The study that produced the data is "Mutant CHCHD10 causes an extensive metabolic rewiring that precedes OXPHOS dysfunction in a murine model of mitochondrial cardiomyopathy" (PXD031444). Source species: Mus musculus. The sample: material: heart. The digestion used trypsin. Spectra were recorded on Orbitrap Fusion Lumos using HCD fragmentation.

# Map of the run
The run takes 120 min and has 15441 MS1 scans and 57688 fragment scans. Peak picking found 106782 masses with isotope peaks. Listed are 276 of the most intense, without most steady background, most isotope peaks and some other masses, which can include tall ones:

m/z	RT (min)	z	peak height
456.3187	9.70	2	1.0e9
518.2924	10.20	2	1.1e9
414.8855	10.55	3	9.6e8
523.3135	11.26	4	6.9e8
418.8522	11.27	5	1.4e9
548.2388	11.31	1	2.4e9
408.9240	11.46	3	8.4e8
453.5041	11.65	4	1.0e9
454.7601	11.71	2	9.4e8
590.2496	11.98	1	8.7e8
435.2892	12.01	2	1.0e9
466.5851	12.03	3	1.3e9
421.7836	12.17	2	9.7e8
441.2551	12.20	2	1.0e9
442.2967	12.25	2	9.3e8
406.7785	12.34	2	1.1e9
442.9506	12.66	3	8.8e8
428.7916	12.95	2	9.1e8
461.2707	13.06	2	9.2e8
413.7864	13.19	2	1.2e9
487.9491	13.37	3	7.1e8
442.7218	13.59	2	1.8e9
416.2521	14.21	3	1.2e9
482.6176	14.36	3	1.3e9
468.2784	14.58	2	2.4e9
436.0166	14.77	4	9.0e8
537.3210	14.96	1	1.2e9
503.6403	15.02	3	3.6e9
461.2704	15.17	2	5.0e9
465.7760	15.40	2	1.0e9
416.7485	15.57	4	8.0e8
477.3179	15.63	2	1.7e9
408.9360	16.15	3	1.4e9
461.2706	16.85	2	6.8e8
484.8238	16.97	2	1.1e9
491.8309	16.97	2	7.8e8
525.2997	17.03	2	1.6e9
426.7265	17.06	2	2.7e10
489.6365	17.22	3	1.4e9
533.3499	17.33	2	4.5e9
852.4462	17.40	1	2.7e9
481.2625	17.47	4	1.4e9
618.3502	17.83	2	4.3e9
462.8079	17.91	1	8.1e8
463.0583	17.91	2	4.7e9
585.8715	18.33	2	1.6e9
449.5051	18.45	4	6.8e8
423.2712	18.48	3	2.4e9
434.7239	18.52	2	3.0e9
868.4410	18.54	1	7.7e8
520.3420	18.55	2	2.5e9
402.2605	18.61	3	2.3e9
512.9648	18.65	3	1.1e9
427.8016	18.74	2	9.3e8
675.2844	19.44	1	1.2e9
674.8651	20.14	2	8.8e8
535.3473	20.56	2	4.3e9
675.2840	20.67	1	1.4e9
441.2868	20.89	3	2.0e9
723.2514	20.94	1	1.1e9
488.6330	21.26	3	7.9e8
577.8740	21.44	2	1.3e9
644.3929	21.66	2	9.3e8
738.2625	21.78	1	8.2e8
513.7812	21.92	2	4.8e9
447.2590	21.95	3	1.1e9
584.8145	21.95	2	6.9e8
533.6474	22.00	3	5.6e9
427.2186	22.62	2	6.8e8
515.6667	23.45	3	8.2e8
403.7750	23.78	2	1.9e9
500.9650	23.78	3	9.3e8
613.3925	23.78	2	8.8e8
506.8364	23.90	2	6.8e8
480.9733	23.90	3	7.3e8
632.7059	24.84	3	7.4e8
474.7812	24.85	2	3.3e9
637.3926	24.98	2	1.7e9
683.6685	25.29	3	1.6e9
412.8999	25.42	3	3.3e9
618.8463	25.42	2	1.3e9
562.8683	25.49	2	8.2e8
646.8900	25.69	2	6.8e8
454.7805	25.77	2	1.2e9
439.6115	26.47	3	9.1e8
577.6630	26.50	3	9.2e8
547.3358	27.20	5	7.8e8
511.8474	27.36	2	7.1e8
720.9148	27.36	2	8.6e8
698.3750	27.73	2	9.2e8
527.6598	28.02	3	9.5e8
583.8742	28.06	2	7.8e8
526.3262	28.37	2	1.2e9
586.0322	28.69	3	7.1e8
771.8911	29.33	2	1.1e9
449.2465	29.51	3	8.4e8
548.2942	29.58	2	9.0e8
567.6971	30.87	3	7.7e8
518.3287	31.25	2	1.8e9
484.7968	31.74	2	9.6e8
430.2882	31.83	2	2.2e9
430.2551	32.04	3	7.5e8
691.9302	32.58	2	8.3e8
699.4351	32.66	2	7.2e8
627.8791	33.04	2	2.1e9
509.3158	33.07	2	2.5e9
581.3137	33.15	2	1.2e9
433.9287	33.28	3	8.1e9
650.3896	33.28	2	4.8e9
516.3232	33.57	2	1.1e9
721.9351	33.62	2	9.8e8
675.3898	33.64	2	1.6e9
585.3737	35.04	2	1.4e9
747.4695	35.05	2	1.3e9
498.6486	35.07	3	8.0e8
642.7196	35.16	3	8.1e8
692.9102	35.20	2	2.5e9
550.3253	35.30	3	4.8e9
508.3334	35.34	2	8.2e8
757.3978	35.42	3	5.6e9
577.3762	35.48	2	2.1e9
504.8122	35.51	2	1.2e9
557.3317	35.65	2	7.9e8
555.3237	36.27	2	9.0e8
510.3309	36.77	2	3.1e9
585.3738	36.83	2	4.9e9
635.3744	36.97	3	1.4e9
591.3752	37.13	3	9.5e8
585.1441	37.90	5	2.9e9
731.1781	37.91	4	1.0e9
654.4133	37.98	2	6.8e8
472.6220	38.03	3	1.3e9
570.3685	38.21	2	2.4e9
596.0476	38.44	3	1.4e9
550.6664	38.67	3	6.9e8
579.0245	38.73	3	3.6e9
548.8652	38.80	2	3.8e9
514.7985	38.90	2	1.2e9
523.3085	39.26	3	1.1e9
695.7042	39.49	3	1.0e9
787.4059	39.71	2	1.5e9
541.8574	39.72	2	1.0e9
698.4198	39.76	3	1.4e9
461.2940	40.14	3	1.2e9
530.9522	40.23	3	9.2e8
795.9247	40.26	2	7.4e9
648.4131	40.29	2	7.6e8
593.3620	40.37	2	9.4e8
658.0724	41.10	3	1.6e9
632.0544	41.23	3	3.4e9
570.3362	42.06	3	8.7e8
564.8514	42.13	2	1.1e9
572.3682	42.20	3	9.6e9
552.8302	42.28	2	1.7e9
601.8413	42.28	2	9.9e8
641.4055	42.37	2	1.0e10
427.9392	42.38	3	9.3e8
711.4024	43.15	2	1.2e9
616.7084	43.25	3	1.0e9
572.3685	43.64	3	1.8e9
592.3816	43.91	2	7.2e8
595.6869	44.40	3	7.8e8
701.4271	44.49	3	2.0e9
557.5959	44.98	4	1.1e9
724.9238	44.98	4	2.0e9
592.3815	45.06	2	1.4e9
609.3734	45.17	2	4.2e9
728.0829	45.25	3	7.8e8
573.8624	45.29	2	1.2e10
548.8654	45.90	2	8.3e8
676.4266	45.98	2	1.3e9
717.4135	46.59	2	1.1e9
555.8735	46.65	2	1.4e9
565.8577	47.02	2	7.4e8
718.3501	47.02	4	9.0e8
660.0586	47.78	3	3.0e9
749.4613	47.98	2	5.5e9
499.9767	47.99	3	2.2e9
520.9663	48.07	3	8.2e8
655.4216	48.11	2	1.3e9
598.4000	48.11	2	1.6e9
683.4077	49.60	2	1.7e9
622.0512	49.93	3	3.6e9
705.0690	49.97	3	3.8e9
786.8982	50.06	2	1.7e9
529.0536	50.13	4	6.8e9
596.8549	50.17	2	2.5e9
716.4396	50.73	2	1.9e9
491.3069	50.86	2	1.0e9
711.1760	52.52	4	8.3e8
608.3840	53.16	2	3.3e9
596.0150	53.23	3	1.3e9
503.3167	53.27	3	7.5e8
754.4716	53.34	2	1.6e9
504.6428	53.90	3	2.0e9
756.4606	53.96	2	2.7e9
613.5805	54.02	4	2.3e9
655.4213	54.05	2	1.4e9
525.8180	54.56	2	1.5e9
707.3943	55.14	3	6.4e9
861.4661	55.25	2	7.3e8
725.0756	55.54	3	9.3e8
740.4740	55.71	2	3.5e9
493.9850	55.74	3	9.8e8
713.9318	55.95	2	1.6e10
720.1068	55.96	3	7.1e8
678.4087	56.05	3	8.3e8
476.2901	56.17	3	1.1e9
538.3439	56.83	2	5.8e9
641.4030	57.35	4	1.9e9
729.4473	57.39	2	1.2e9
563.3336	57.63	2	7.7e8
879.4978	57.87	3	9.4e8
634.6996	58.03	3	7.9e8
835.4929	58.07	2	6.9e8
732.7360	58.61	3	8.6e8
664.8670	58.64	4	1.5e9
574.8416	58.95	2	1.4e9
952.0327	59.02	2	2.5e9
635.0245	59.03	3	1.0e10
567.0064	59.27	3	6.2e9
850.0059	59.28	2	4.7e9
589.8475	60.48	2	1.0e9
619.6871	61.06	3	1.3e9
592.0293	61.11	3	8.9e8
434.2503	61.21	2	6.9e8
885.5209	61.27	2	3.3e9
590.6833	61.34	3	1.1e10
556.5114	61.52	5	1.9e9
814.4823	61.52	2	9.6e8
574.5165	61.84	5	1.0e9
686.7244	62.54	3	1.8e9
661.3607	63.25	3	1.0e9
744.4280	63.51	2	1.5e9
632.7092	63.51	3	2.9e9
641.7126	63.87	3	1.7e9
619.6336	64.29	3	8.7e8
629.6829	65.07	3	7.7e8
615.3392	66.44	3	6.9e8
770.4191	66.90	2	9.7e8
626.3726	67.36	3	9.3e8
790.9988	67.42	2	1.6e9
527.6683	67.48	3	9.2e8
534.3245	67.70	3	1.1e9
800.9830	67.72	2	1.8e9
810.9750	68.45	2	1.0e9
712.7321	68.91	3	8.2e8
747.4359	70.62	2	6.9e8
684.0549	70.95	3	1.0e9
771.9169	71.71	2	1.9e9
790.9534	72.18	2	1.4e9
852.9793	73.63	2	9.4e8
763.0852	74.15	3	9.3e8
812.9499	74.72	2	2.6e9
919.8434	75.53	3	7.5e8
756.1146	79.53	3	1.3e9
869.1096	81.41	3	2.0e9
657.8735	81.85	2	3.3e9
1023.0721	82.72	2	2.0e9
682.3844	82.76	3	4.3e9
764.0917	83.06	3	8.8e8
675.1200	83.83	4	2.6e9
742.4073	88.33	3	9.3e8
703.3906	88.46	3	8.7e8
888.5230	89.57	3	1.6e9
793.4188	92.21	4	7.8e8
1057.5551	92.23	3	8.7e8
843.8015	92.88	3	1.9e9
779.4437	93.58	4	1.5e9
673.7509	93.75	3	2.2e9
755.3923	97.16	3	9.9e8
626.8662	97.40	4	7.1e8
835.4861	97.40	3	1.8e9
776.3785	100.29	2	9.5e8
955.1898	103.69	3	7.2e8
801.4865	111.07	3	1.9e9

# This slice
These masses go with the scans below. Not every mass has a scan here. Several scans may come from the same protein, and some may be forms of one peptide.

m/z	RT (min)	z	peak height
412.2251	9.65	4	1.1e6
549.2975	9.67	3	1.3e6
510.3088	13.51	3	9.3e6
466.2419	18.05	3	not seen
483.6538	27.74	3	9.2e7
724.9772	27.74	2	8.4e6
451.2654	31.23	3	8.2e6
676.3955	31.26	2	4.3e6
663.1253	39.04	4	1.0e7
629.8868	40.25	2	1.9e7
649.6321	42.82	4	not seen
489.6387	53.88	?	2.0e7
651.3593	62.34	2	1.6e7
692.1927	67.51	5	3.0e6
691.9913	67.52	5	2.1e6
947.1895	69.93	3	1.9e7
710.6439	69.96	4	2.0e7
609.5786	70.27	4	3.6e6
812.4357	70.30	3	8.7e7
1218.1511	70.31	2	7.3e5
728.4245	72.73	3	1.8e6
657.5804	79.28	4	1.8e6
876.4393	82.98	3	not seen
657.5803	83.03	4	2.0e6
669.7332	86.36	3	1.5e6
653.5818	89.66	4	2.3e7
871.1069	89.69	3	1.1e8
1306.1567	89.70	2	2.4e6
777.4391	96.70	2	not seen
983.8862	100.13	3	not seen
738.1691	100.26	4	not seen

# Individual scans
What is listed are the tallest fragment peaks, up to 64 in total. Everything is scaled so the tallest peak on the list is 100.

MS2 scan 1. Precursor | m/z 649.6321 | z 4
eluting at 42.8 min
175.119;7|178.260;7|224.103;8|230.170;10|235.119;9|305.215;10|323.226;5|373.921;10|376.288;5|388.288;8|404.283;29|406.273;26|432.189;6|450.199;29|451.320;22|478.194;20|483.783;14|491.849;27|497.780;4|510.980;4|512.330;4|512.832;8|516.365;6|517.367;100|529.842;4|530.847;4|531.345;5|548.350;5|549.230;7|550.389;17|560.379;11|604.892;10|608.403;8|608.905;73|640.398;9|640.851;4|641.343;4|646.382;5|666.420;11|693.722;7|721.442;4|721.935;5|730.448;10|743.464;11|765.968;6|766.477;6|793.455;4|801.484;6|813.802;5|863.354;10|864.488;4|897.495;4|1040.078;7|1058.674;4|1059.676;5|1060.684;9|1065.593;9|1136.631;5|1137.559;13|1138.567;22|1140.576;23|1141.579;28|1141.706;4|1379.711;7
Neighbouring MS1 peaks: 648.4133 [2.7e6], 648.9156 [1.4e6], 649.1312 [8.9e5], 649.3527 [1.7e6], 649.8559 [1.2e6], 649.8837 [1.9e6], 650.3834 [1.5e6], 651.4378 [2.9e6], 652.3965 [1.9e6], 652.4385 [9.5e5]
Call: [TMTpro]-VIPEN[Ammonia-loss]GPAAQDPHK[TMTpro]VK[TMTpro]
Est. probability: 0.70
Alternative assignments: another sequence or form (prob. 0.30)
Annotation:
internal PH: 235.119
intact tag: 305.215
y4+++: 373.921
a1+: 376.288
b1+: 404.283
y5+++: 406.273
y1+: 451.320
internal PEN[Ammonia-loss]GP: 478.194
y3++: 491.849
y8+++: 510.980
b2+: 517.367
internal PEN[Ammonia-loss]GPA: 549.230
y2+: 550.389
y4++: 560.379
y5++: 608.905
y6++: 666.420
y14+++: 693.722
y7-H2O++: 721.442
y7-NH3++: 721.935
y7++: 730.448
b4+: 743.464
y8++: 765.968
y8++ M+1: 766.477
y9++: 801.484
b6+: 897.495
y14++: 1040.078
b8+: 1065.593
b9+: 1136.631
b11+: 1379.711

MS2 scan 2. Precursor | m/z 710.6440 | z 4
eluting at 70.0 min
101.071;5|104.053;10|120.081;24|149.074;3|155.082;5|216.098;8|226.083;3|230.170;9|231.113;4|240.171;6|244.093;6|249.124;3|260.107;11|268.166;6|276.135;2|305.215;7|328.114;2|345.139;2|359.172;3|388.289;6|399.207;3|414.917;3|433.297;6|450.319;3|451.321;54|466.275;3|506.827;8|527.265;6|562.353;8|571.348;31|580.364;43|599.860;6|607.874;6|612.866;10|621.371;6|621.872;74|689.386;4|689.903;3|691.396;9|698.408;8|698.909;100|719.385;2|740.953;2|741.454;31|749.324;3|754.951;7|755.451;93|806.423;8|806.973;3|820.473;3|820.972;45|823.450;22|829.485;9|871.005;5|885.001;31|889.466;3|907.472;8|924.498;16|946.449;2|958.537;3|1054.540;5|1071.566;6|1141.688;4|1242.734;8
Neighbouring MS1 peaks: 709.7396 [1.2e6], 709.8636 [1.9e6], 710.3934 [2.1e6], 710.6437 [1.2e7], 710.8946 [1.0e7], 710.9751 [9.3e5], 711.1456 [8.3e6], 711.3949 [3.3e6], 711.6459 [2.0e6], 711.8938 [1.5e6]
Call: [TMTpro]-QK[TMTpro]FETPGIMQFTNEEK[TMTpro]
Est. probability: 0.99
Annotation:
Imm-Q: 101.071
Imm-M: 104.053
Imm-F: 120.081
internal PG: 155.082
internal TN: 216.098
internal NE-H2O: 226.083
internal FT-H2O: 231.113
internal NE: 244.093
internal FT: 249.124
internal MQ: 260.107
internal PGI: 268.166
internal QF: 276.135
intact tag: 305.215
internal TNE: 345.139
internal PGIM: 399.207
b2++: 433.297
y1+: 451.321
b3++: 506.827
internal PGIMQ: 527.265
y2-H2O+: 562.353
b4++: 571.348
y2+: 580.364
b5-H2O++: 612.866
b5++: 621.872
b7-H2O++: 689.903
y3-H2O+: 691.396
b7++: 698.909
b8++: 755.451
y4-NH3+: 806.423
b9++: 820.972
y4+: 823.450
b10++: 885.001
y5-NH3+: 907.472
y5+: 924.498
b11++: 958.537
y6-NH3+: 1054.540
y6+: 1071.566
b4+: 1141.688
b5+: 1242.734

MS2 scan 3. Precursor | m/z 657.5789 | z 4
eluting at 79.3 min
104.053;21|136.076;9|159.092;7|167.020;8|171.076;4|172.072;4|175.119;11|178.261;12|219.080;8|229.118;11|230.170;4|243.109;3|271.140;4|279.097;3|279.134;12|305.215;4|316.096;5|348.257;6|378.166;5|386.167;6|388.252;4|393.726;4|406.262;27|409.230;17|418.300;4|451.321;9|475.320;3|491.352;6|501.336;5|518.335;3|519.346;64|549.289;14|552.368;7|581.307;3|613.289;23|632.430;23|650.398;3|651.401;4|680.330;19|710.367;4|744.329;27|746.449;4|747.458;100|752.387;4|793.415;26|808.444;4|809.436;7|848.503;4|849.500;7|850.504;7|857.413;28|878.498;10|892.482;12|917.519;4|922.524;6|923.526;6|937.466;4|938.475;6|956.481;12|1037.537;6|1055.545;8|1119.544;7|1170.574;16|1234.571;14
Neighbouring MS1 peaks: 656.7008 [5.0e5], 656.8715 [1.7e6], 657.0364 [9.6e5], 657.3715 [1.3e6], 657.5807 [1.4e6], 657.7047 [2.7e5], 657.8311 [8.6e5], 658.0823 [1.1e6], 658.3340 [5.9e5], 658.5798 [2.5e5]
Call: [TMTpro]-TIIDMSSANGVDYVIMGM[Oxidation]PHR
Est. probability: 0.98
Annotation:
Imm-M: 104.053
Imm-Y: 136.076
internal NG: 172.072
y1+: 175.119
internal MS: 219.080
internal ID: 229.118
internal ANG: 243.109
internal NGV: 271.140
internal DY: 279.097
intact tag: 305.215
internal VDY: 378.166
internal NGVD: 386.167
b1+: 406.262
y3+: 409.230
a2+: 491.352
b2-H2O+: 501.336
b2+: 519.346
y5-CH4SO+: 549.289
y5+: 613.289
b3+: 632.430
y6-CH4SO+: 680.330
y6+: 744.329
b4+: 747.458
y7-CH4SO+: 793.415
a5+: 850.504
y7+: 857.413
b5+: 878.498
y8-CH4SO+: 892.482
y8+: 956.481
y9-CH4SO+: 1055.545
y9+: 1119.544
y10-CH4SO+: 1170.574
y10+: 1234.571

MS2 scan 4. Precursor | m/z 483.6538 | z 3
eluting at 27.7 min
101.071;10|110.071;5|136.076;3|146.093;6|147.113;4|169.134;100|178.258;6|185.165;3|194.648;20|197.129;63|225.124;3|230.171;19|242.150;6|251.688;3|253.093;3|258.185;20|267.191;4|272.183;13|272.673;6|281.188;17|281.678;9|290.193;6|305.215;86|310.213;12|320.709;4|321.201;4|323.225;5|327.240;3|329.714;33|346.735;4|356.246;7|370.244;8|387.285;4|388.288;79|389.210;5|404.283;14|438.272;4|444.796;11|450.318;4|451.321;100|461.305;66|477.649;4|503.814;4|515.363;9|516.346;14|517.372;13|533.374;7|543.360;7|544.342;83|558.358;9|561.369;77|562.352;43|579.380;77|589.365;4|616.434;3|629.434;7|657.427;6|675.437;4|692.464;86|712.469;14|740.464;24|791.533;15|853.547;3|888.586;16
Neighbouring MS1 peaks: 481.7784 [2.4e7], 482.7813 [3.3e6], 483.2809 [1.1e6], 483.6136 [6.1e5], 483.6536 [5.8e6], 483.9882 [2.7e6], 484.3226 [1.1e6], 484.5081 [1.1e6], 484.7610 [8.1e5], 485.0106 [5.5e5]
Call: QK[TMTpro]PVLQK[TMTpro]
Est. probability: 0.95
Annotation:
a1+: 101.071
internal PV-CO: 169.134
internal PV: 197.129
internal LQ: 242.150
b2-H2O++: 272.183
b2-NH3++: 272.673
b2++: 281.188
y2-NH3++: 281.678
y2++: 290.193
intact tag: 305.215
internal PVL: 310.213
b3-H2O++: 320.709
b3-NH3++: 321.201
b3++: 329.714
y3++: 346.735
b4-H2O++: 370.244
internal PVLQ: 438.272
y5++: 444.796
y1+: 451.321
precursor-H2O+++: 477.649
a2+: 533.374
b2-H2O+: 543.360
b2-NH3+: 544.342
b2+: 561.369
y2-NH3+: 562.352
y2+: 579.380
internal K[TMTpro]PV: 629.434
y3-NH3+: 675.437
y3+: 692.464
b4-NH3+: 740.464
y4+: 791.533
b5-NH3+: 853.547
y5+: 888.586

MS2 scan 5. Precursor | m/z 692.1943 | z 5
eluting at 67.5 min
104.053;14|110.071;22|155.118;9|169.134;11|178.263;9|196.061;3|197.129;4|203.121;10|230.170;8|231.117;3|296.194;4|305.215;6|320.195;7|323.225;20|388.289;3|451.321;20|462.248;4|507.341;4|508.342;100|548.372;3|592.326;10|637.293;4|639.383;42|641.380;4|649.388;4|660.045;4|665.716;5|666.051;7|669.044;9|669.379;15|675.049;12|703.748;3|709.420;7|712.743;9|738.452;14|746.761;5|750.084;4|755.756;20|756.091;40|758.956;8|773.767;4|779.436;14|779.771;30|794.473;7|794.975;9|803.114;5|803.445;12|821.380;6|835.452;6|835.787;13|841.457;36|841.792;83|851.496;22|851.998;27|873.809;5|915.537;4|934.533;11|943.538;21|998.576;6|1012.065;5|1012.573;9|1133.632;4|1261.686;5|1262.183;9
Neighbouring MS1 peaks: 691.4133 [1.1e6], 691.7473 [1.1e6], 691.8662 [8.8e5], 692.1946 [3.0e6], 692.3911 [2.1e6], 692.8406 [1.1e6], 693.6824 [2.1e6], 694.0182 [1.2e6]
Call: [TMTpro]-VTDRNITLSLVANPSHLEAADPVVMGK[TMTpro] at M+1
Est. probability: 0.99
Annotation:
Imm-M: 104.053
Imm-H: 110.071
internal PV-CO: 169.134
internal PV: 197.129
internal VM-CO: 203.121
internal VM: 231.117
intact tag: 305.215
y3++: 320.195
y1+: 451.321
y2+: 508.342
y3+: 639.383
b16+++: 675.049
b10++: 709.420
b17+++: 712.743
y4+: 738.452
b18+++: 755.756
b18+++ M+1: 756.091
b11++: 758.956
b19+++: 779.436
b19+++ M+1: 779.771
b12++: 794.473
b12++ M+1: 794.975
b20+++: 803.114
b20+++ M+1: 803.445
b21+++: 841.457
b21+++ M+1: 841.792
b13++: 851.496
b13++ M+1: 851.998
b22+++: 873.809
b15-H2O++: 934.533
b15++: 943.538
b16++: 1012.065
b16++ M+1: 1012.573
b21++: 1261.686
b21++ M+1: 1262.183

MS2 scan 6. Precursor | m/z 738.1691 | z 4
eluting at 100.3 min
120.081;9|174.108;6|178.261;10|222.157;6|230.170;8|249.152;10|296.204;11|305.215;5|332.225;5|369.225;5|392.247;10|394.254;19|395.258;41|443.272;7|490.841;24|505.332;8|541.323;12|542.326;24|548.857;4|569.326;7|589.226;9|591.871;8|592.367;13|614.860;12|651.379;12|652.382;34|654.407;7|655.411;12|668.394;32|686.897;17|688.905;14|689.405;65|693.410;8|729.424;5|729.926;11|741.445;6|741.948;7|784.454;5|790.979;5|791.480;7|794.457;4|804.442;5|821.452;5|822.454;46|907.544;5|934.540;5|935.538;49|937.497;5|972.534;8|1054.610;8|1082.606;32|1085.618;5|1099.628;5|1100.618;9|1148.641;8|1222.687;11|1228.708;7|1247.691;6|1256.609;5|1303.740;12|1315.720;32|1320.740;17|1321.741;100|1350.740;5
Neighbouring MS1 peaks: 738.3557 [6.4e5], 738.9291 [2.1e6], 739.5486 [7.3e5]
Call: [TMTpro]-TYVPDGFGDIVDALSDPK[TMTpro]K[TMTpro]
Est. probability: 0.90
Annotation:
Imm-F: 120.081
intact tag: 305.215
y3++: 490.841
b2+: 569.326
y5++: 591.871
b3+: 668.394
y8++: 741.445
y8++ M+1: 741.948
y9++: 790.979
y9++ M+1: 791.480
b6+: 937.497
b9+: 1256.609

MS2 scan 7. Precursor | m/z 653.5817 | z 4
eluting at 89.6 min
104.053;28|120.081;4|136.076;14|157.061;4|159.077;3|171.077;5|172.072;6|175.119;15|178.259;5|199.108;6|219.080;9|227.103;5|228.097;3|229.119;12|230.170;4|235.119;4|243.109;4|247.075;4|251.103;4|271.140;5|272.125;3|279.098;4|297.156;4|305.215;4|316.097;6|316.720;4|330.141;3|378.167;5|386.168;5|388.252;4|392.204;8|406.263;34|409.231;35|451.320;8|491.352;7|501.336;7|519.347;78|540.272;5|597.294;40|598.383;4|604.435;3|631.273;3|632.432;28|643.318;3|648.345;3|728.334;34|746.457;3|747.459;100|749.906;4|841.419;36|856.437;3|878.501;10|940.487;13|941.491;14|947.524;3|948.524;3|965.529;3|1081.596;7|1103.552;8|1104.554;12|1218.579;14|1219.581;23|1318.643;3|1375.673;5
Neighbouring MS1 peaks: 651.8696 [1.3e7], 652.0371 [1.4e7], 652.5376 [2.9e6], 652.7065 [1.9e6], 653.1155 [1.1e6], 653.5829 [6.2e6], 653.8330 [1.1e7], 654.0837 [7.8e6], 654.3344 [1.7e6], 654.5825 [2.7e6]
Against scan 3, the neutral mass is about 15.99 Da lighter. Recurring here: scan 3's b1+, b2+, b3+, b4+, b5+, y1+ and y3+. Shifted by that mass: scan 3's y5+ to 597.294, y6+ to 728.334, y7+ to 841.419, y8+ to 940.487, y9+ to 1103.552.
Call: [TMTpro]-TIIDMSSANGVDYVIMGMPHR
Est. probability: 0.99
Annotation:
Imm-M: 104.053
Imm-Y: 136.076
internal SA: 159.077
internal NG: 172.072
y1+: 175.119
internal MS: 219.080
internal ID: 229.119
internal PH: 235.119
internal ANG: 243.109
internal DM: 247.075
internal DY-CO: 251.103
internal NGV: 271.140
internal GVD: 272.125
internal DY: 279.098
intact tag: 305.215
internal SANG: 330.141
internal VDY: 378.167
internal NGVD: 386.168
y3-NH3+: 392.204
b1+: 406.263
y3+: 409.231
a2+: 491.352
b2-H2O+: 501.336
b2+: 519.347
y4+: 540.272
y5+: 597.294
a3+: 604.435
b3+: 632.432
y6+: 728.334
b4+: 747.459
y7+: 841.419
b5+: 878.501
y8+: 940.487
y8+ M+1: 941.491
b6-H2O+: 947.524
b6-H2O+ M+1: 948.524
b6+: 965.529
y9+: 1103.552
y10+: 1218.579

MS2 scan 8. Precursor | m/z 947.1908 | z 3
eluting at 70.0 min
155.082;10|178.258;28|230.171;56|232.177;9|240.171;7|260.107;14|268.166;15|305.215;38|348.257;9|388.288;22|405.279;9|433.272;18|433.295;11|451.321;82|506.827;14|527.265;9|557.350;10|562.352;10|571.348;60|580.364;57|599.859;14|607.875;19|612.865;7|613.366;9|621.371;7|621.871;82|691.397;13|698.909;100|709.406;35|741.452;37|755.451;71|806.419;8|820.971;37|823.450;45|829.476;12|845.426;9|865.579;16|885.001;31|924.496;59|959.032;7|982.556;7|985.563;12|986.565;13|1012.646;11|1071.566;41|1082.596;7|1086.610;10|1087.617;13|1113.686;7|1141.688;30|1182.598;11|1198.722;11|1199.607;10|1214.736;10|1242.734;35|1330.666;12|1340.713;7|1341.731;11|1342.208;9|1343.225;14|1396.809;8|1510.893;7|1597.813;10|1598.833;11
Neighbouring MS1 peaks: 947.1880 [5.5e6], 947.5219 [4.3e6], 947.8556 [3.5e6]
Same neutral mass as scan 2, at another charge and at about the same time. Shared peaks include that scan's b8++, b9++, b10++, y1+, y2+, y4+, y5+ and y6+.
Call: [TMTpro]-QK[TMTpro]FETPGIMQFTNEEK[TMTpro]
Est. probability: 0.99
Annotation:
internal PG: 155.082
internal MQ: 260.107
internal PGI: 268.166
intact tag: 305.215
a1+: 405.279
b1+: 433.272
b2++: 433.295
y1+: 451.321
b3++: 506.827
internal PGIMQ: 527.265
y2-H2O+: 562.352
b4++: 571.348
y2+: 580.364
b5-H2O++: 612.865
b5-H2O++ M+1: 613.366
b5++: 621.871
y3-H2O+: 691.397
b7++: 698.909
y3+: 709.406
b8++: 755.451
y4-NH3+: 806.419
b9++: 820.971
y4+: 823.450
b2+: 865.579
b10++: 885.001
y5+: 924.496
b3+: 1012.646
y6+: 1071.566
a4+: 1113.686
b4+: 1141.688
y7-NH3+: 1182.598
a5+: 1214.736
b5+: 1242.734
y8+: 1330.666
b7+: 1396.809
y11+: 1597.813

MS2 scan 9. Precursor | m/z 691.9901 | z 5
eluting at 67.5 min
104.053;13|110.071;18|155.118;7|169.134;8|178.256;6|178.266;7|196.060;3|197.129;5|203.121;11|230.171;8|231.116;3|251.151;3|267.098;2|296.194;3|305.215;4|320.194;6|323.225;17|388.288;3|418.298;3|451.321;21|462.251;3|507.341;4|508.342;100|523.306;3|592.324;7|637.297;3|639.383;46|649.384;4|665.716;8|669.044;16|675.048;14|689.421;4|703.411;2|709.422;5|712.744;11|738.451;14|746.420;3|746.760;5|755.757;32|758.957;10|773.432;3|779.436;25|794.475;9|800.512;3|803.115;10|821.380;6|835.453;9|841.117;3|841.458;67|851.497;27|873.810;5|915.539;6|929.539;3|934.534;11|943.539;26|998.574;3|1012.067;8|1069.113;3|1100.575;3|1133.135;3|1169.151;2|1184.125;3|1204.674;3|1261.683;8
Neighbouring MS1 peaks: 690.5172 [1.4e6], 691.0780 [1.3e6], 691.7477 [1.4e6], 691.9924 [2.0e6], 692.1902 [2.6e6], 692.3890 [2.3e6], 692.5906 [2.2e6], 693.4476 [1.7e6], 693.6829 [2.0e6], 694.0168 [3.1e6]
Call: [TMTpro]-VTDRNITLSLVANPSHLEAADPVVMGK[TMTpro]
Est. probability: 0.99
Annotation:
Imm-M: 104.053
Imm-H: 110.071
internal PV-CO: 169.134
internal PV: 197.129
internal VM-CO: 203.121
internal VM: 231.116
internal HL: 251.151
intact tag: 305.215
y3++: 320.194
y1+: 451.321
y2+: 508.342
y3+: 639.383
b16+++: 675.048
b10++: 709.422
b17+++: 712.744
y4+: 738.451
b18+++: 755.757
b11++: 758.957
b19+++: 779.436
b12++: 794.475
b20+++: 803.115
b21+++: 841.458
b13++: 851.497
b22+++: 873.810
b15-H2O++: 934.534
b15++: 943.539
b16++: 1012.067
b18++: 1133.135
b21++: 1261.683

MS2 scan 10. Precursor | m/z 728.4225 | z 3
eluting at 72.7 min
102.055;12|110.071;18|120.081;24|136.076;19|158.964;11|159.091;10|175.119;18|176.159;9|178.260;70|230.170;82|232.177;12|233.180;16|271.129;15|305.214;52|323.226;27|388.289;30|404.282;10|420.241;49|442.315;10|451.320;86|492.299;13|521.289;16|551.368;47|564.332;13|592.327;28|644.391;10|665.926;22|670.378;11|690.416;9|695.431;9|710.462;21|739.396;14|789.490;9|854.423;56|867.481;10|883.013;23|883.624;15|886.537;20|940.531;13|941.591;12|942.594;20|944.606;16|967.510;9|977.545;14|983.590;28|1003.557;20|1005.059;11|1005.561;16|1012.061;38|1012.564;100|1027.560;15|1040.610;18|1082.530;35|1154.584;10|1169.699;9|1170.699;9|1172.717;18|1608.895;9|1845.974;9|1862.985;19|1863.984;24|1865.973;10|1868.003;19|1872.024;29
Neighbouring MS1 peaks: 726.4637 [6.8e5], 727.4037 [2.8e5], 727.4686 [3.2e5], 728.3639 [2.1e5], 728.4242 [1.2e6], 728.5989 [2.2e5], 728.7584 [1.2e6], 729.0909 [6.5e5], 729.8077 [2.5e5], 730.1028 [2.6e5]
Call: [TMTpro]-DTAFDLDAFK[TMTpro]K[TMTpro]
Est. probability: 0.99
Annotation:
Imm-F: 120.081
intact tag: 305.214
b1+: 420.241
y2++: 442.315
y1+: 451.320
b2+: 521.289
y4++: 551.368
a3+: 564.332
b3+: 592.327
b4+: 739.396
b5+: 854.423
y2+: 883.624
b6+: 967.510
b7+: 1082.530

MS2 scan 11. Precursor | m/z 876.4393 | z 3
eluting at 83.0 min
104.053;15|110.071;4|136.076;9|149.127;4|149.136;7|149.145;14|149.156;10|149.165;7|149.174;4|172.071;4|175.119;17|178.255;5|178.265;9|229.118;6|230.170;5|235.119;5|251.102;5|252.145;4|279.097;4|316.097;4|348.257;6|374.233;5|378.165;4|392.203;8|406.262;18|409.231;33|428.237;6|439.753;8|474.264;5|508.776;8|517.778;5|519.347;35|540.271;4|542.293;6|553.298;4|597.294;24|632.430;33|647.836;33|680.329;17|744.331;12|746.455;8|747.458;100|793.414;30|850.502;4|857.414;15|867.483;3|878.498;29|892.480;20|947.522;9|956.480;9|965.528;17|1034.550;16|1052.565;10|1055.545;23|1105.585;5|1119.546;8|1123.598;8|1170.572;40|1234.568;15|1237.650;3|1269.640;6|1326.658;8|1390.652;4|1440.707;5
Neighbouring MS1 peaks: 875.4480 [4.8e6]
Same neutral mass as scan 3, at another charge, but 4 min later. A modification may sit on another residue here, which would move the fragments between the two sites. Recurring here: scan 3's b5+, y1+, y3+, y6+, y7+, y8+, y9+ and y10+.
Call: [TMTpro]-TIIDMSSANGVDYVIM[Oxidation]GMPHR
Est. probability: 0.99
Annotation:
Imm-M: 104.053
Imm-H: 110.071
Imm-Y: 136.076
internal NG: 172.071
y1+: 175.119
internal ID: 229.118
internal PH: 235.119
internal DY-CO: 251.102
internal DY: 279.097
internal VDY: 378.165
y3-NH3+: 392.203
b1+: 406.262
y3+: 409.231
b2+: 519.347
y4+: 540.271
y5+: 597.294
b3+: 632.430
y6-CH4SO+: 680.329
y6+: 744.331
b4+: 747.458
y7-CH4SO+: 793.414
a5+: 850.502
y7+: 857.414
b5+: 878.498
y8-CH4SO+: 892.480
b6-H2O+: 947.522
y8+: 956.480
b6+: 965.528
b7-H2O+: 1034.550
b7+: 1052.565
y9-CH4SO+: 1055.545
b8-H2O+: 1105.585
y9+: 1119.546
b8+: 1123.598
y10-CH4SO+: 1170.572
y10+: 1234.568
b9+: 1237.650
y11-CH4SO+: 1269.640
y12-CH4SO+: 1326.658
y12+: 1390.652
y13-CH4SO+: 1440.707

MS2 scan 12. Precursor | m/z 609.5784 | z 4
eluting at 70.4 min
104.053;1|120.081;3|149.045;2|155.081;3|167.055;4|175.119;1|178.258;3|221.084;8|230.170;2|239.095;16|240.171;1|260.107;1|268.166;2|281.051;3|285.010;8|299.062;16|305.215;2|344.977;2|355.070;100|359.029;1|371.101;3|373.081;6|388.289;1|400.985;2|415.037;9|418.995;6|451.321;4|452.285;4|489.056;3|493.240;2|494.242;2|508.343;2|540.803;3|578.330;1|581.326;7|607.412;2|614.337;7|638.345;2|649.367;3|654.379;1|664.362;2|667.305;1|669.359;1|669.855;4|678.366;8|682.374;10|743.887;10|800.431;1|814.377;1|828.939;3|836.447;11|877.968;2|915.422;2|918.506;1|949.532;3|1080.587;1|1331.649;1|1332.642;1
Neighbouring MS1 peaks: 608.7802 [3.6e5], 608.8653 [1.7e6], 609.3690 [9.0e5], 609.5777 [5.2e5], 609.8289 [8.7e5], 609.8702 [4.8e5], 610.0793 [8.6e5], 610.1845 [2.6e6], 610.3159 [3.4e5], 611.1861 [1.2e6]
Call: [TMTpro]-FETPGIMQFTNEEK[TMTpro]R
Est. probability: 0.99
Annotation:
Imm-M: 104.053
Imm-F: 120.081
y1+: 175.119
internal PGI: 268.166
intact tag: 305.215
b1+: 452.285
y6++: 540.803
b2+: 581.326
y7++: 614.337
a3+: 654.379
b3-H2O+: 664.362
y8-H2O++: 669.359
y8-NH3++: 669.855
y8++: 678.366
b3+: 682.374
y9++: 743.887
y10++: 800.431
y11++: 828.939
b5+: 836.447
b6+: 949.532

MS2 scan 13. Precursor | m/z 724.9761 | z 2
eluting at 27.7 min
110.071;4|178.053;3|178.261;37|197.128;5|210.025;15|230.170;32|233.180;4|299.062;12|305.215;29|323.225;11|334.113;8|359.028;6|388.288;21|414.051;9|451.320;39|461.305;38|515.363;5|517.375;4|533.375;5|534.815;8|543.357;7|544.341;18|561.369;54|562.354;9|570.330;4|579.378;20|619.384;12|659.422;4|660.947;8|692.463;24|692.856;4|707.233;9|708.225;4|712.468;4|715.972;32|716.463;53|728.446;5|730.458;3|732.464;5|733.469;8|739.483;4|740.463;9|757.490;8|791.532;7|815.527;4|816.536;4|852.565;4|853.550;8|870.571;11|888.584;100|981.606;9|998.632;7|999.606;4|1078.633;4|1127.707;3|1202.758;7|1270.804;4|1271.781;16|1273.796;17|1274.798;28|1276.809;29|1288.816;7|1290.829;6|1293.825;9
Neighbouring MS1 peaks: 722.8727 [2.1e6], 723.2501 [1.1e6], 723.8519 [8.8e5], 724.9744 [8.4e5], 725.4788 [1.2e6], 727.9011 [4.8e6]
Same neutral mass as scan 4, at another charge and at about the same time. The peaks in common include that scan's b2+, y1+, y2+, y3+, y4+ and y5+.
Call: QK[TMTpro]PVLQK[TMTpro]
Est. probability: 0.99
Annotation:
internal PV: 197.128
intact tag: 305.215
y1+: 451.320
a2+: 533.375
b2-H2O+: 543.357
b2-NH3+: 544.341
b2+: 561.369
y2-NH3+: 562.354
y2+: 579.378
y6++: 660.947
y3+: 692.463
precursor-H2O++: 715.972
precursor-NH3++: 716.463
b4-H2O+: 739.483
b4-NH3+: 740.463
b4+: 757.490
y4+: 791.532
b5-H2O+: 852.565
b5-NH3+: 853.550
b5+: 870.571
y5+: 888.584
b6-NH3+: 981.606
b6+: 998.632

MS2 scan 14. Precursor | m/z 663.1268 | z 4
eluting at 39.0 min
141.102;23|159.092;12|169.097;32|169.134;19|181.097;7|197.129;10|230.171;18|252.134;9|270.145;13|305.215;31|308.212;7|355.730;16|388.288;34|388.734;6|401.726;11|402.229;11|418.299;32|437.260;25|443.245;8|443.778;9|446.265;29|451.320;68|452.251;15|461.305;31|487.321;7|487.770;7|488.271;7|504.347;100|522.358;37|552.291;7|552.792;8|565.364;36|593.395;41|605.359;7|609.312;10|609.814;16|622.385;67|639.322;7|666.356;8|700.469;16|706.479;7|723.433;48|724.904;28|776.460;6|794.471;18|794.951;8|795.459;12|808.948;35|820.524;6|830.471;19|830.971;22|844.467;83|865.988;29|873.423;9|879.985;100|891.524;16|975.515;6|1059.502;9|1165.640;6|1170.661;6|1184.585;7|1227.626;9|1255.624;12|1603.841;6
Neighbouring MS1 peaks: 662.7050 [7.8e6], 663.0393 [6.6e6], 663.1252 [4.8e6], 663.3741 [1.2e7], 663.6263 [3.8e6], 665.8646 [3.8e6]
Call: AK[TMTpro]PVWYAGRDPAAAPATGNK[TMTpro]
Est. probability: 0.99
Annotation:
internal PA-CO: 141.102
Imm-W: 159.092
internal PA: 169.097
internal PV-CO: 169.134
internal PV: 197.129
internal PAT-H2O: 252.134
internal PAT: 270.145
intact tag: 305.215
y5-H2O++: 388.734
y6-H2O++: 437.260
b5++: 443.778
y6++: 446.265
y1+: 451.320
b2-NH3+: 487.321
b2+: 504.347
y2+: 565.364
y3-NH3+: 605.359
y3+: 622.385
b4+: 700.469
y4+: 723.433
b10++: 724.904
y5-H2O+: 776.460
y5+: 794.471
b12++: 808.948
b13++: 844.467
b14++: 879.985
y6+: 891.524
y16++: 975.515

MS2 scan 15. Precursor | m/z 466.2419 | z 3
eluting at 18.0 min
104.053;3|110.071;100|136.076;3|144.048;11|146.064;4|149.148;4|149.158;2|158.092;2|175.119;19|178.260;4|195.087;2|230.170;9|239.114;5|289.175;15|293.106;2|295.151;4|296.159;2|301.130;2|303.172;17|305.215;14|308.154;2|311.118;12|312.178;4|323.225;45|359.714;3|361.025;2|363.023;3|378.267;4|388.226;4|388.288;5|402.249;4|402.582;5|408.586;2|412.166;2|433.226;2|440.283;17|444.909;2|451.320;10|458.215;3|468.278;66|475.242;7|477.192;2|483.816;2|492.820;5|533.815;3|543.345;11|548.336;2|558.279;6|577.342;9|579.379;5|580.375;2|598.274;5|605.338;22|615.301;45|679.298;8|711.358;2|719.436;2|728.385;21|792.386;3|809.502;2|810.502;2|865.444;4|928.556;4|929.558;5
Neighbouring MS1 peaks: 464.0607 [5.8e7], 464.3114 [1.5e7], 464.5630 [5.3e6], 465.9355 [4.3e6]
Call: [TMTpro]-YHLGM[Oxidation]YHR
Est. probability: 0.99
Annotation:
Imm-M: 104.053
Imm-H: 110.071
Imm-Y: 136.076
y1-NH3+: 158.092
y1+: 175.119
y2-NH3+: 295.151
internal YH: 301.130
b2++: 303.172
intact tag: 305.215
y2+: 312.178
b3++: 359.714
b4++: 388.226
a1+: 440.283
precursor-CH4SO+++: 444.909
y3-NH3+: 458.215
b1+: 468.278
y3+: 475.242
y4-CH4SO+: 558.279
a2+: 577.342
b2+: 605.338
y5-CH4SO+: 615.301
y5+: 679.298
y6-CH4SO+: 728.385
y6+: 792.386
y7-CH4SO+: 865.444

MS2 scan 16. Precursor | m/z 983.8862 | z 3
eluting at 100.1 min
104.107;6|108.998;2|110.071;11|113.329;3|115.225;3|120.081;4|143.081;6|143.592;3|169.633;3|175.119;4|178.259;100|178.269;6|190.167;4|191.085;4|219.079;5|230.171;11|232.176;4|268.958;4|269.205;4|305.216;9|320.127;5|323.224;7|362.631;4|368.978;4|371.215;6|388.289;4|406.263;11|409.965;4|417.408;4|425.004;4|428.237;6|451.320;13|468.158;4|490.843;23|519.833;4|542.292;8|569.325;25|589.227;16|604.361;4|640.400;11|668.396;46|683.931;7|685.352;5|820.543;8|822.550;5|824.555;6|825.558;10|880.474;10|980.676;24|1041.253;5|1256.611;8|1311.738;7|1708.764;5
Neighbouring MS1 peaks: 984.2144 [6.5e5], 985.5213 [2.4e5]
Same neutral mass as scan 6, at another charge and at about the same time. Shared peaks include scan 6's b2+, b3+, b9+ and y3++.
Call: [TMTpro]-TYVPDGFGDIVDALSDPK[TMTpro]K[TMTpro]
Est. probability: 0.90
Annotation:
Imm-F: 120.081
intact tag: 305.216
internal DGF: 320.127
b1+: 406.263
y1+: 451.320
y3++: 490.843
b2+: 569.325
internal PDGFGD: 589.227
a3+: 640.400
b3+: 668.396
y7++: 683.931
b5+: 880.474
y3+: 980.676
b9+: 1256.611

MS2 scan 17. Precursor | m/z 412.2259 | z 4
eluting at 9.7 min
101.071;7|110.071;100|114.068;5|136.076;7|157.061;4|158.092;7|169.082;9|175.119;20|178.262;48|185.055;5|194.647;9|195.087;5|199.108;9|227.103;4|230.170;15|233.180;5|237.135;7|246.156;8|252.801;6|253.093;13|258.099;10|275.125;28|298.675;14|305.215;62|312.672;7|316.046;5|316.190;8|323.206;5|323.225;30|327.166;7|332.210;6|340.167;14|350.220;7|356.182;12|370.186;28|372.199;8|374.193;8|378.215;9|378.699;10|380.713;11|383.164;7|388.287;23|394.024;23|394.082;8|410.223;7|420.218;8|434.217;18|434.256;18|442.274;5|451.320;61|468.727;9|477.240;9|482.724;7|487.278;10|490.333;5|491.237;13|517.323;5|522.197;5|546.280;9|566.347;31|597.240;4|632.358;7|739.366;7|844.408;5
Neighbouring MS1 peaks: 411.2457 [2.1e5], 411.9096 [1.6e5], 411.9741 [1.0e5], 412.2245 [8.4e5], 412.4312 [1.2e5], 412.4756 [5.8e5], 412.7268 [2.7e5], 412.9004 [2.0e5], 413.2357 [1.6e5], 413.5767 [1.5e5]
Call: HHVLHDQNVDK[TMTpro]
Est. probability: 0.99
Annotation:
Imm-Q: 101.071
Imm-H: 110.071
b2+: 275.125
intact tag: 305.215
b5++: 312.672
internal HVL: 350.220
b3-H2O+: 356.182
b6++: 370.186
b3+: 374.193
b7++: 434.217
y1+: 451.320
b8-NH3++: 482.724
b4+: 487.278
b8++: 491.237
y2+: 566.347
b6+: 739.366

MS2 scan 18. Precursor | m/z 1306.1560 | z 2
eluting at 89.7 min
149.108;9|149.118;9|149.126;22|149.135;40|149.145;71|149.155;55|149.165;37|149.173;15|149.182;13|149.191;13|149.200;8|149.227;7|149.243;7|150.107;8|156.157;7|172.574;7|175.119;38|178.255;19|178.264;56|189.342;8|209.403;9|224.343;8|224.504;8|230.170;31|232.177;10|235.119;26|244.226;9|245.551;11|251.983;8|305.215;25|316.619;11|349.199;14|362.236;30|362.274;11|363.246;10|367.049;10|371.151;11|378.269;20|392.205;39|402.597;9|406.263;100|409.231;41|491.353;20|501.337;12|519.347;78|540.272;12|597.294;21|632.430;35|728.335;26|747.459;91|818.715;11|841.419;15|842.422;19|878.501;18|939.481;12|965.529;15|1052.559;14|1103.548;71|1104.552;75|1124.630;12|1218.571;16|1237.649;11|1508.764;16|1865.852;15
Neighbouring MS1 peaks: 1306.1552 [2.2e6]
Same neutral mass as scan 7, at another charge and at about the same time. Recurring here: scan 7's y1+, y3+, y4+, y5+, y6+, y7+, y9+ and y10+.
Call: [TMTpro]-TIIDMSSANGVDYVIMGMPHR
Est. probability: 0.99
Annotation:
y1+: 175.119
internal PH: 235.119
intact tag: 305.215
a1+: 378.269
y3-NH3+: 392.205
b1+: 406.263
y3+: 409.231
a2+: 491.353
b2-H2O+: 501.337
b2+: 519.347
y4+: 540.272
y5+: 597.294
b3+: 632.430
y6+: 728.335
b4+: 747.459
y7+: 841.419
b5+: 878.501
b6+: 965.529
b7+: 1052.559
y9+: 1103.548
y9+ M+1: 1104.552
y10+: 1218.571
b9+: 1237.649
b12+: 1508.764

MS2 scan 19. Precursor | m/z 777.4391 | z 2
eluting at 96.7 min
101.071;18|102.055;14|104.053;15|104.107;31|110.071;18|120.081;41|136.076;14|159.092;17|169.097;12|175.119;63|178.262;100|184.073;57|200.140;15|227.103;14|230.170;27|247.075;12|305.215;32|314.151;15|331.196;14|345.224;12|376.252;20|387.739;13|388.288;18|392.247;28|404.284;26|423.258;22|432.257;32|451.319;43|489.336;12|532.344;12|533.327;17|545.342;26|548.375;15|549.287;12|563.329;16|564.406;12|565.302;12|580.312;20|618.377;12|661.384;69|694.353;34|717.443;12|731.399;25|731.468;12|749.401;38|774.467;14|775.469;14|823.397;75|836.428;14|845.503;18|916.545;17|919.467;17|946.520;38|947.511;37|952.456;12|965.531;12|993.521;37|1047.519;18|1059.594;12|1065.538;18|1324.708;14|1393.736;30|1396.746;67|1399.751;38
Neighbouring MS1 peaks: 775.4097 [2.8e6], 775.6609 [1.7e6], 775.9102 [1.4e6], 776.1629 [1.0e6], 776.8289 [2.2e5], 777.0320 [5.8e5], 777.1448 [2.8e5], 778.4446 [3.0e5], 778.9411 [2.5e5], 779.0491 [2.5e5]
Call: [TMTpro]-AILEMEQFIR
Est. probability: 0.99
Annotation:
Imm-Q: 101.071
Imm-E: 102.055
Imm-M: 104.053
Imm-F: 120.081
y1+: 175.119
intact tag: 305.215
b1+: 376.252
b2+: 489.336
y4+: 563.329
b4+: 731.468
y7+: 952.456
y8+: 1065.538

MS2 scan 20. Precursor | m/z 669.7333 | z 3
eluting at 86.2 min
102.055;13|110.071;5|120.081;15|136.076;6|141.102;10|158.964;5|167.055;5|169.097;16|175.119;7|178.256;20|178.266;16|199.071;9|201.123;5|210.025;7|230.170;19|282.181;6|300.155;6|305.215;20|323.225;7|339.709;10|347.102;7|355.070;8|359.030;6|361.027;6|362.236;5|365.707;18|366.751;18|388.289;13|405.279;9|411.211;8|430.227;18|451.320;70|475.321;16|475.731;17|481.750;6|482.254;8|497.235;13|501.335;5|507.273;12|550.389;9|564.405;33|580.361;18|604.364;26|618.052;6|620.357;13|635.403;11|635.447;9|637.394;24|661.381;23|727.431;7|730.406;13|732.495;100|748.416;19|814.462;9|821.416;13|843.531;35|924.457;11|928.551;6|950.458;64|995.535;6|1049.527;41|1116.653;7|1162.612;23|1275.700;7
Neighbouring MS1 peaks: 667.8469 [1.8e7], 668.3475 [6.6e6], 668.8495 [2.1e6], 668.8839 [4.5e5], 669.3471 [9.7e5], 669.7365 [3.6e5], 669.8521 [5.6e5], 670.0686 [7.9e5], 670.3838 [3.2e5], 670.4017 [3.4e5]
Call: [TMTpro]-GLEGC[Carbamidomethyl]EVLIPALK[TMTpro]
Est. probability: 0.99
Annotation:
Imm-E: 102.055
internal PA-CO: 141.102
internal PA: 169.097
internal IPA: 282.181
internal LEG: 300.155
intact tag: 305.215
internal EGC[Carbamidomethyl]: 347.102
b1+: 362.236
y4++: 366.751
y1+: 451.320
b2+: 475.321
y2+: 564.405
b3+: 604.364
y3+: 635.447
b4+: 661.381
y4+: 732.495
b5+: 821.416
b6+: 950.458
b7+: 1049.527
b8+: 1162.612
b9+: 1275.700

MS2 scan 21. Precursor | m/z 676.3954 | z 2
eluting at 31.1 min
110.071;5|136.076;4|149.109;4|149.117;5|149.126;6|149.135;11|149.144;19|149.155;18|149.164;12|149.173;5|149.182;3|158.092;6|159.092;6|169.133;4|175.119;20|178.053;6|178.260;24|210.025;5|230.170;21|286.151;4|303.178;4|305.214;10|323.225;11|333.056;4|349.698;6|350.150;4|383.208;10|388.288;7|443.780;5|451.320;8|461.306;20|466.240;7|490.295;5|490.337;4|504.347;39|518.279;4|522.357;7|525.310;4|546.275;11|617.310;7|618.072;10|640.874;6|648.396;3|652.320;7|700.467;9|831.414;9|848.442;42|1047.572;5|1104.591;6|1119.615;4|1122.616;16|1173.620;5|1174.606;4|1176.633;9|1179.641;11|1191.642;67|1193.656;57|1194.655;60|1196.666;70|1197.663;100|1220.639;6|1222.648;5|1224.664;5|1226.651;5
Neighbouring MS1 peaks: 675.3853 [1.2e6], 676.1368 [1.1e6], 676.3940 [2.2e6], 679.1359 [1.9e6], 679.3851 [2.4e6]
Against scan 14, this peptide measures about 1297.70 Da lighter. The peaks in common include that scan's b2+, b4+ and b5++.
Call: AK[TMTpro]PVWYAGR
Est. probability: 0.99
Annotation:
Imm-Y: 136.076
y1-NH3+: 158.092
Imm-W: 159.092
y1+: 175.119
y3-NH3+: 286.151
y3+: 303.178
intact tag: 305.214
b5++: 443.780
y4+: 466.240
b2+: 504.347
b6++: 525.310
y8++: 640.874
y5+: 652.320
b4+: 700.467
y7-NH3+: 831.414
y7+: 848.442

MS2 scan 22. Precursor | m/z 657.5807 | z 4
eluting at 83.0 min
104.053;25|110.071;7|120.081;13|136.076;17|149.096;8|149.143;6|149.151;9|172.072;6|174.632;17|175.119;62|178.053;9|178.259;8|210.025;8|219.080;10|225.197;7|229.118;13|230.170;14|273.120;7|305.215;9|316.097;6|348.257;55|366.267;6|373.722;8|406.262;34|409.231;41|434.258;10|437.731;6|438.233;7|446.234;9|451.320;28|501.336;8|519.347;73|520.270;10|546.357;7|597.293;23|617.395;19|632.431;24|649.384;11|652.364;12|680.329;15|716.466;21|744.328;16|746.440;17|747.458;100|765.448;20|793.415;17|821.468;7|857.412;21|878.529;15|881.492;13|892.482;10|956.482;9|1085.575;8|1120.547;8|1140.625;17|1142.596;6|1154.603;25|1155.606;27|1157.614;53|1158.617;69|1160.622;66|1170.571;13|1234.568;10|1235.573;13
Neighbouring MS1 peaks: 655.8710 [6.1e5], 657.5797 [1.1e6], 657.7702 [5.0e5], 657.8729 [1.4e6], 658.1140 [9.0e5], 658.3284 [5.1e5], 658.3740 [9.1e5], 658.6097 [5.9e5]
The same neutral mass as scan 11, in a different charge state and at about the same time. Shared peaks include scan 11's b4+, y1+, y3+, y5+, y6+, y7+, y8+ and y10+.
Call: [TMTpro]-TIIDMSSANGVDYVIM[Oxidation]GMPHR
Est. probability: 0.95
Annotation:
Imm-M: 104.053
Imm-H: 110.071
Imm-Y: 136.076
y1+: 175.119
internal SAN: 273.120
intact tag: 305.215
b1+: 406.262
y3+: 409.231
b2-H2O+: 501.336
b2+: 519.347
y5+: 597.293
b3+: 632.431
y6-CH4SO+: 680.329
y6+: 744.328
b4+: 747.458
y7-CH4SO+: 793.415
y7+: 857.412
y8-CH4SO+: 892.482
y8+: 956.482
y10-CH4SO+: 1170.571
y10+: 1234.568
y10+ M+1: 1235.573
Looks chimeric with: [TMTpro]-EAFLLFDR, charge 2, m/z 657.87; its peaks: b3+ 652.364, b4+ 765.448, b5+ 878.529, y7+ 881.492, b7+ 1140.625

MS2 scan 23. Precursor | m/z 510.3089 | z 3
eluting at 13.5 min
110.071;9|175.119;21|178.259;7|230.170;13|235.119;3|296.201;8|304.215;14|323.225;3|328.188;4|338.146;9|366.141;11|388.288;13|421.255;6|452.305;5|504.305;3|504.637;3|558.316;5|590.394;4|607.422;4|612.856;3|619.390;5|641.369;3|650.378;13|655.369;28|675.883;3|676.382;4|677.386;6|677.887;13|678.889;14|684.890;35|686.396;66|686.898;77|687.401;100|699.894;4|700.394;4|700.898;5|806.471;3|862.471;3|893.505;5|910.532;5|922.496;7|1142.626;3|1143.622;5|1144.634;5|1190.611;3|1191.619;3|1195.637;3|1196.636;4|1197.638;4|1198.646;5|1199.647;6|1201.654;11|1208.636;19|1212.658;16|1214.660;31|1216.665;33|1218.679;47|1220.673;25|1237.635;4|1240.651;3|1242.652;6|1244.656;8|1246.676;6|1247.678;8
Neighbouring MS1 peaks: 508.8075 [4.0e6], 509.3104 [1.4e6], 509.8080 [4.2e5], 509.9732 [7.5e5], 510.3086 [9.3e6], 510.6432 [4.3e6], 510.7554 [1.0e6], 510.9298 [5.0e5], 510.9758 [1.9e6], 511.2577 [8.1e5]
Call: not identified

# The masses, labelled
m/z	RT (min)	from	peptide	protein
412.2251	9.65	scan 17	HHVLHDQNVDK[TMTpro]	Ogdh
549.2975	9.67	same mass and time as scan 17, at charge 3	HHVLHDQNVDK[TMTpro]	Ogdh
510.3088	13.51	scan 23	unlabelled	-
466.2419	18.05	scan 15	[TMTpro]-YHLGM[Oxidation]YHR	Ogdh
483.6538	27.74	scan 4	QK[TMTpro]PVLQK[TMTpro]	Ogdh
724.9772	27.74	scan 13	QK[TMTpro]PVLQK[TMTpro]	Ogdh
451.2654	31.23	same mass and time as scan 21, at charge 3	AK[TMTpro]PVWYAGR	Ogdh
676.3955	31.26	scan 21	AK[TMTpro]PVWYAGR	Ogdh
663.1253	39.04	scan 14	AK[TMTpro]PVWYAGRDPAAAPATGNK[TMTpro]	Ogdh
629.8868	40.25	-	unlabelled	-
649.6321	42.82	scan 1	[TMTpro]-VIPEN[Ammonia-loss]GPAAQDPHK[TMTpro]VK[TMTpro] (uncertain)	Ogdh, if the peptide is right
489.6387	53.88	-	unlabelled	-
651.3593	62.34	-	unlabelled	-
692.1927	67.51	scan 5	[TMTpro]-VTDRNITLSLVANPSHLEAADPVVMGK[TMTpro] at M+1	Ogdh
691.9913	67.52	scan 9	[TMTpro]-VTDRNITLSLVANPSHLEAADPVVMGK[TMTpro]	Ogdh
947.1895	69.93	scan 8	[TMTpro]-QK[TMTpro]FETPGIMQFTNEEK[TMTpro]	Ogdh
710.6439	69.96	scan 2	[TMTpro]-QK[TMTpro]FETPGIMQFTNEEK[TMTpro]	Ogdh
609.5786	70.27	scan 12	[TMTpro]-FETPGIMQFTNEEK[TMTpro]R	Ogdh
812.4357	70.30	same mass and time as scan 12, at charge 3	[TMTpro]-FETPGIMQFTNEEK[TMTpro]R	Ogdh
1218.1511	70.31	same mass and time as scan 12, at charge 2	[TMTpro]-FETPGIMQFTNEEK[TMTpro]R	Ogdh
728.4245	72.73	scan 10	[TMTpro]-DTAFDLDAFK[TMTpro]K[TMTpro]	Ogdh
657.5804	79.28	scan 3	[TMTpro]-TIIDMSSANGVDYVIMGM[Oxidation]PHR	Ogdh
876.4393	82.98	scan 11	[TMTpro]-TIIDMSSANGVDYVIM[Oxidation]GMPHR	Ogdh
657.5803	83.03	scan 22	[TMTpro]-TIIDMSSANGVDYVIM[Oxidation]GMPHR	Ogdh
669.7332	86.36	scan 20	[TMTpro]-GLEGC[Carbamidomethyl]EVLIPALK[TMTpro]	Ogdh
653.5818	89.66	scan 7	[TMTpro]-TIIDMSSANGVDYVIMGMPHR	Ogdh
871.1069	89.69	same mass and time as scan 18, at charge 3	[TMTpro]-TIIDMSSANGVDYVIMGMPHR	Ogdh
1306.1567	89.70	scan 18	[TMTpro]-TIIDMSSANGVDYVIMGMPHR	Ogdh
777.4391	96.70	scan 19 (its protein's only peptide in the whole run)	[TMTpro]-AILEMEQFIR	Nsmce1 (rests on one peptide)
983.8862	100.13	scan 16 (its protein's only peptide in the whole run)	[TMTpro]-TYVPDGFGDIVDALSDPK[TMTpro]K[TMTpro]	Plcb4 (rests on one peptide)
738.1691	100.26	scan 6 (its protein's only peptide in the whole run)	[TMTpro]-TYVPDGFGDIVDALSDPK[TMTpro]K[TMTpro]	Plcb4 (rests on one peptide)

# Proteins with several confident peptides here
- Scans 2, 3, 4, 5, 7, 8, 9, 10, 11, 12, 13, 14, 15, 17, 18, 20, 21 and 22: 11 peptides of 2-oxoglutarate dehydrogenase complex component E1 (Ogdh, Q60597). These scans cover residues 236-252, 279-312, 349-356, 361-387, 533-539, 687-697, 980-999 and 1011-1021 of its 1023 residues. Scan 1 may belong here too.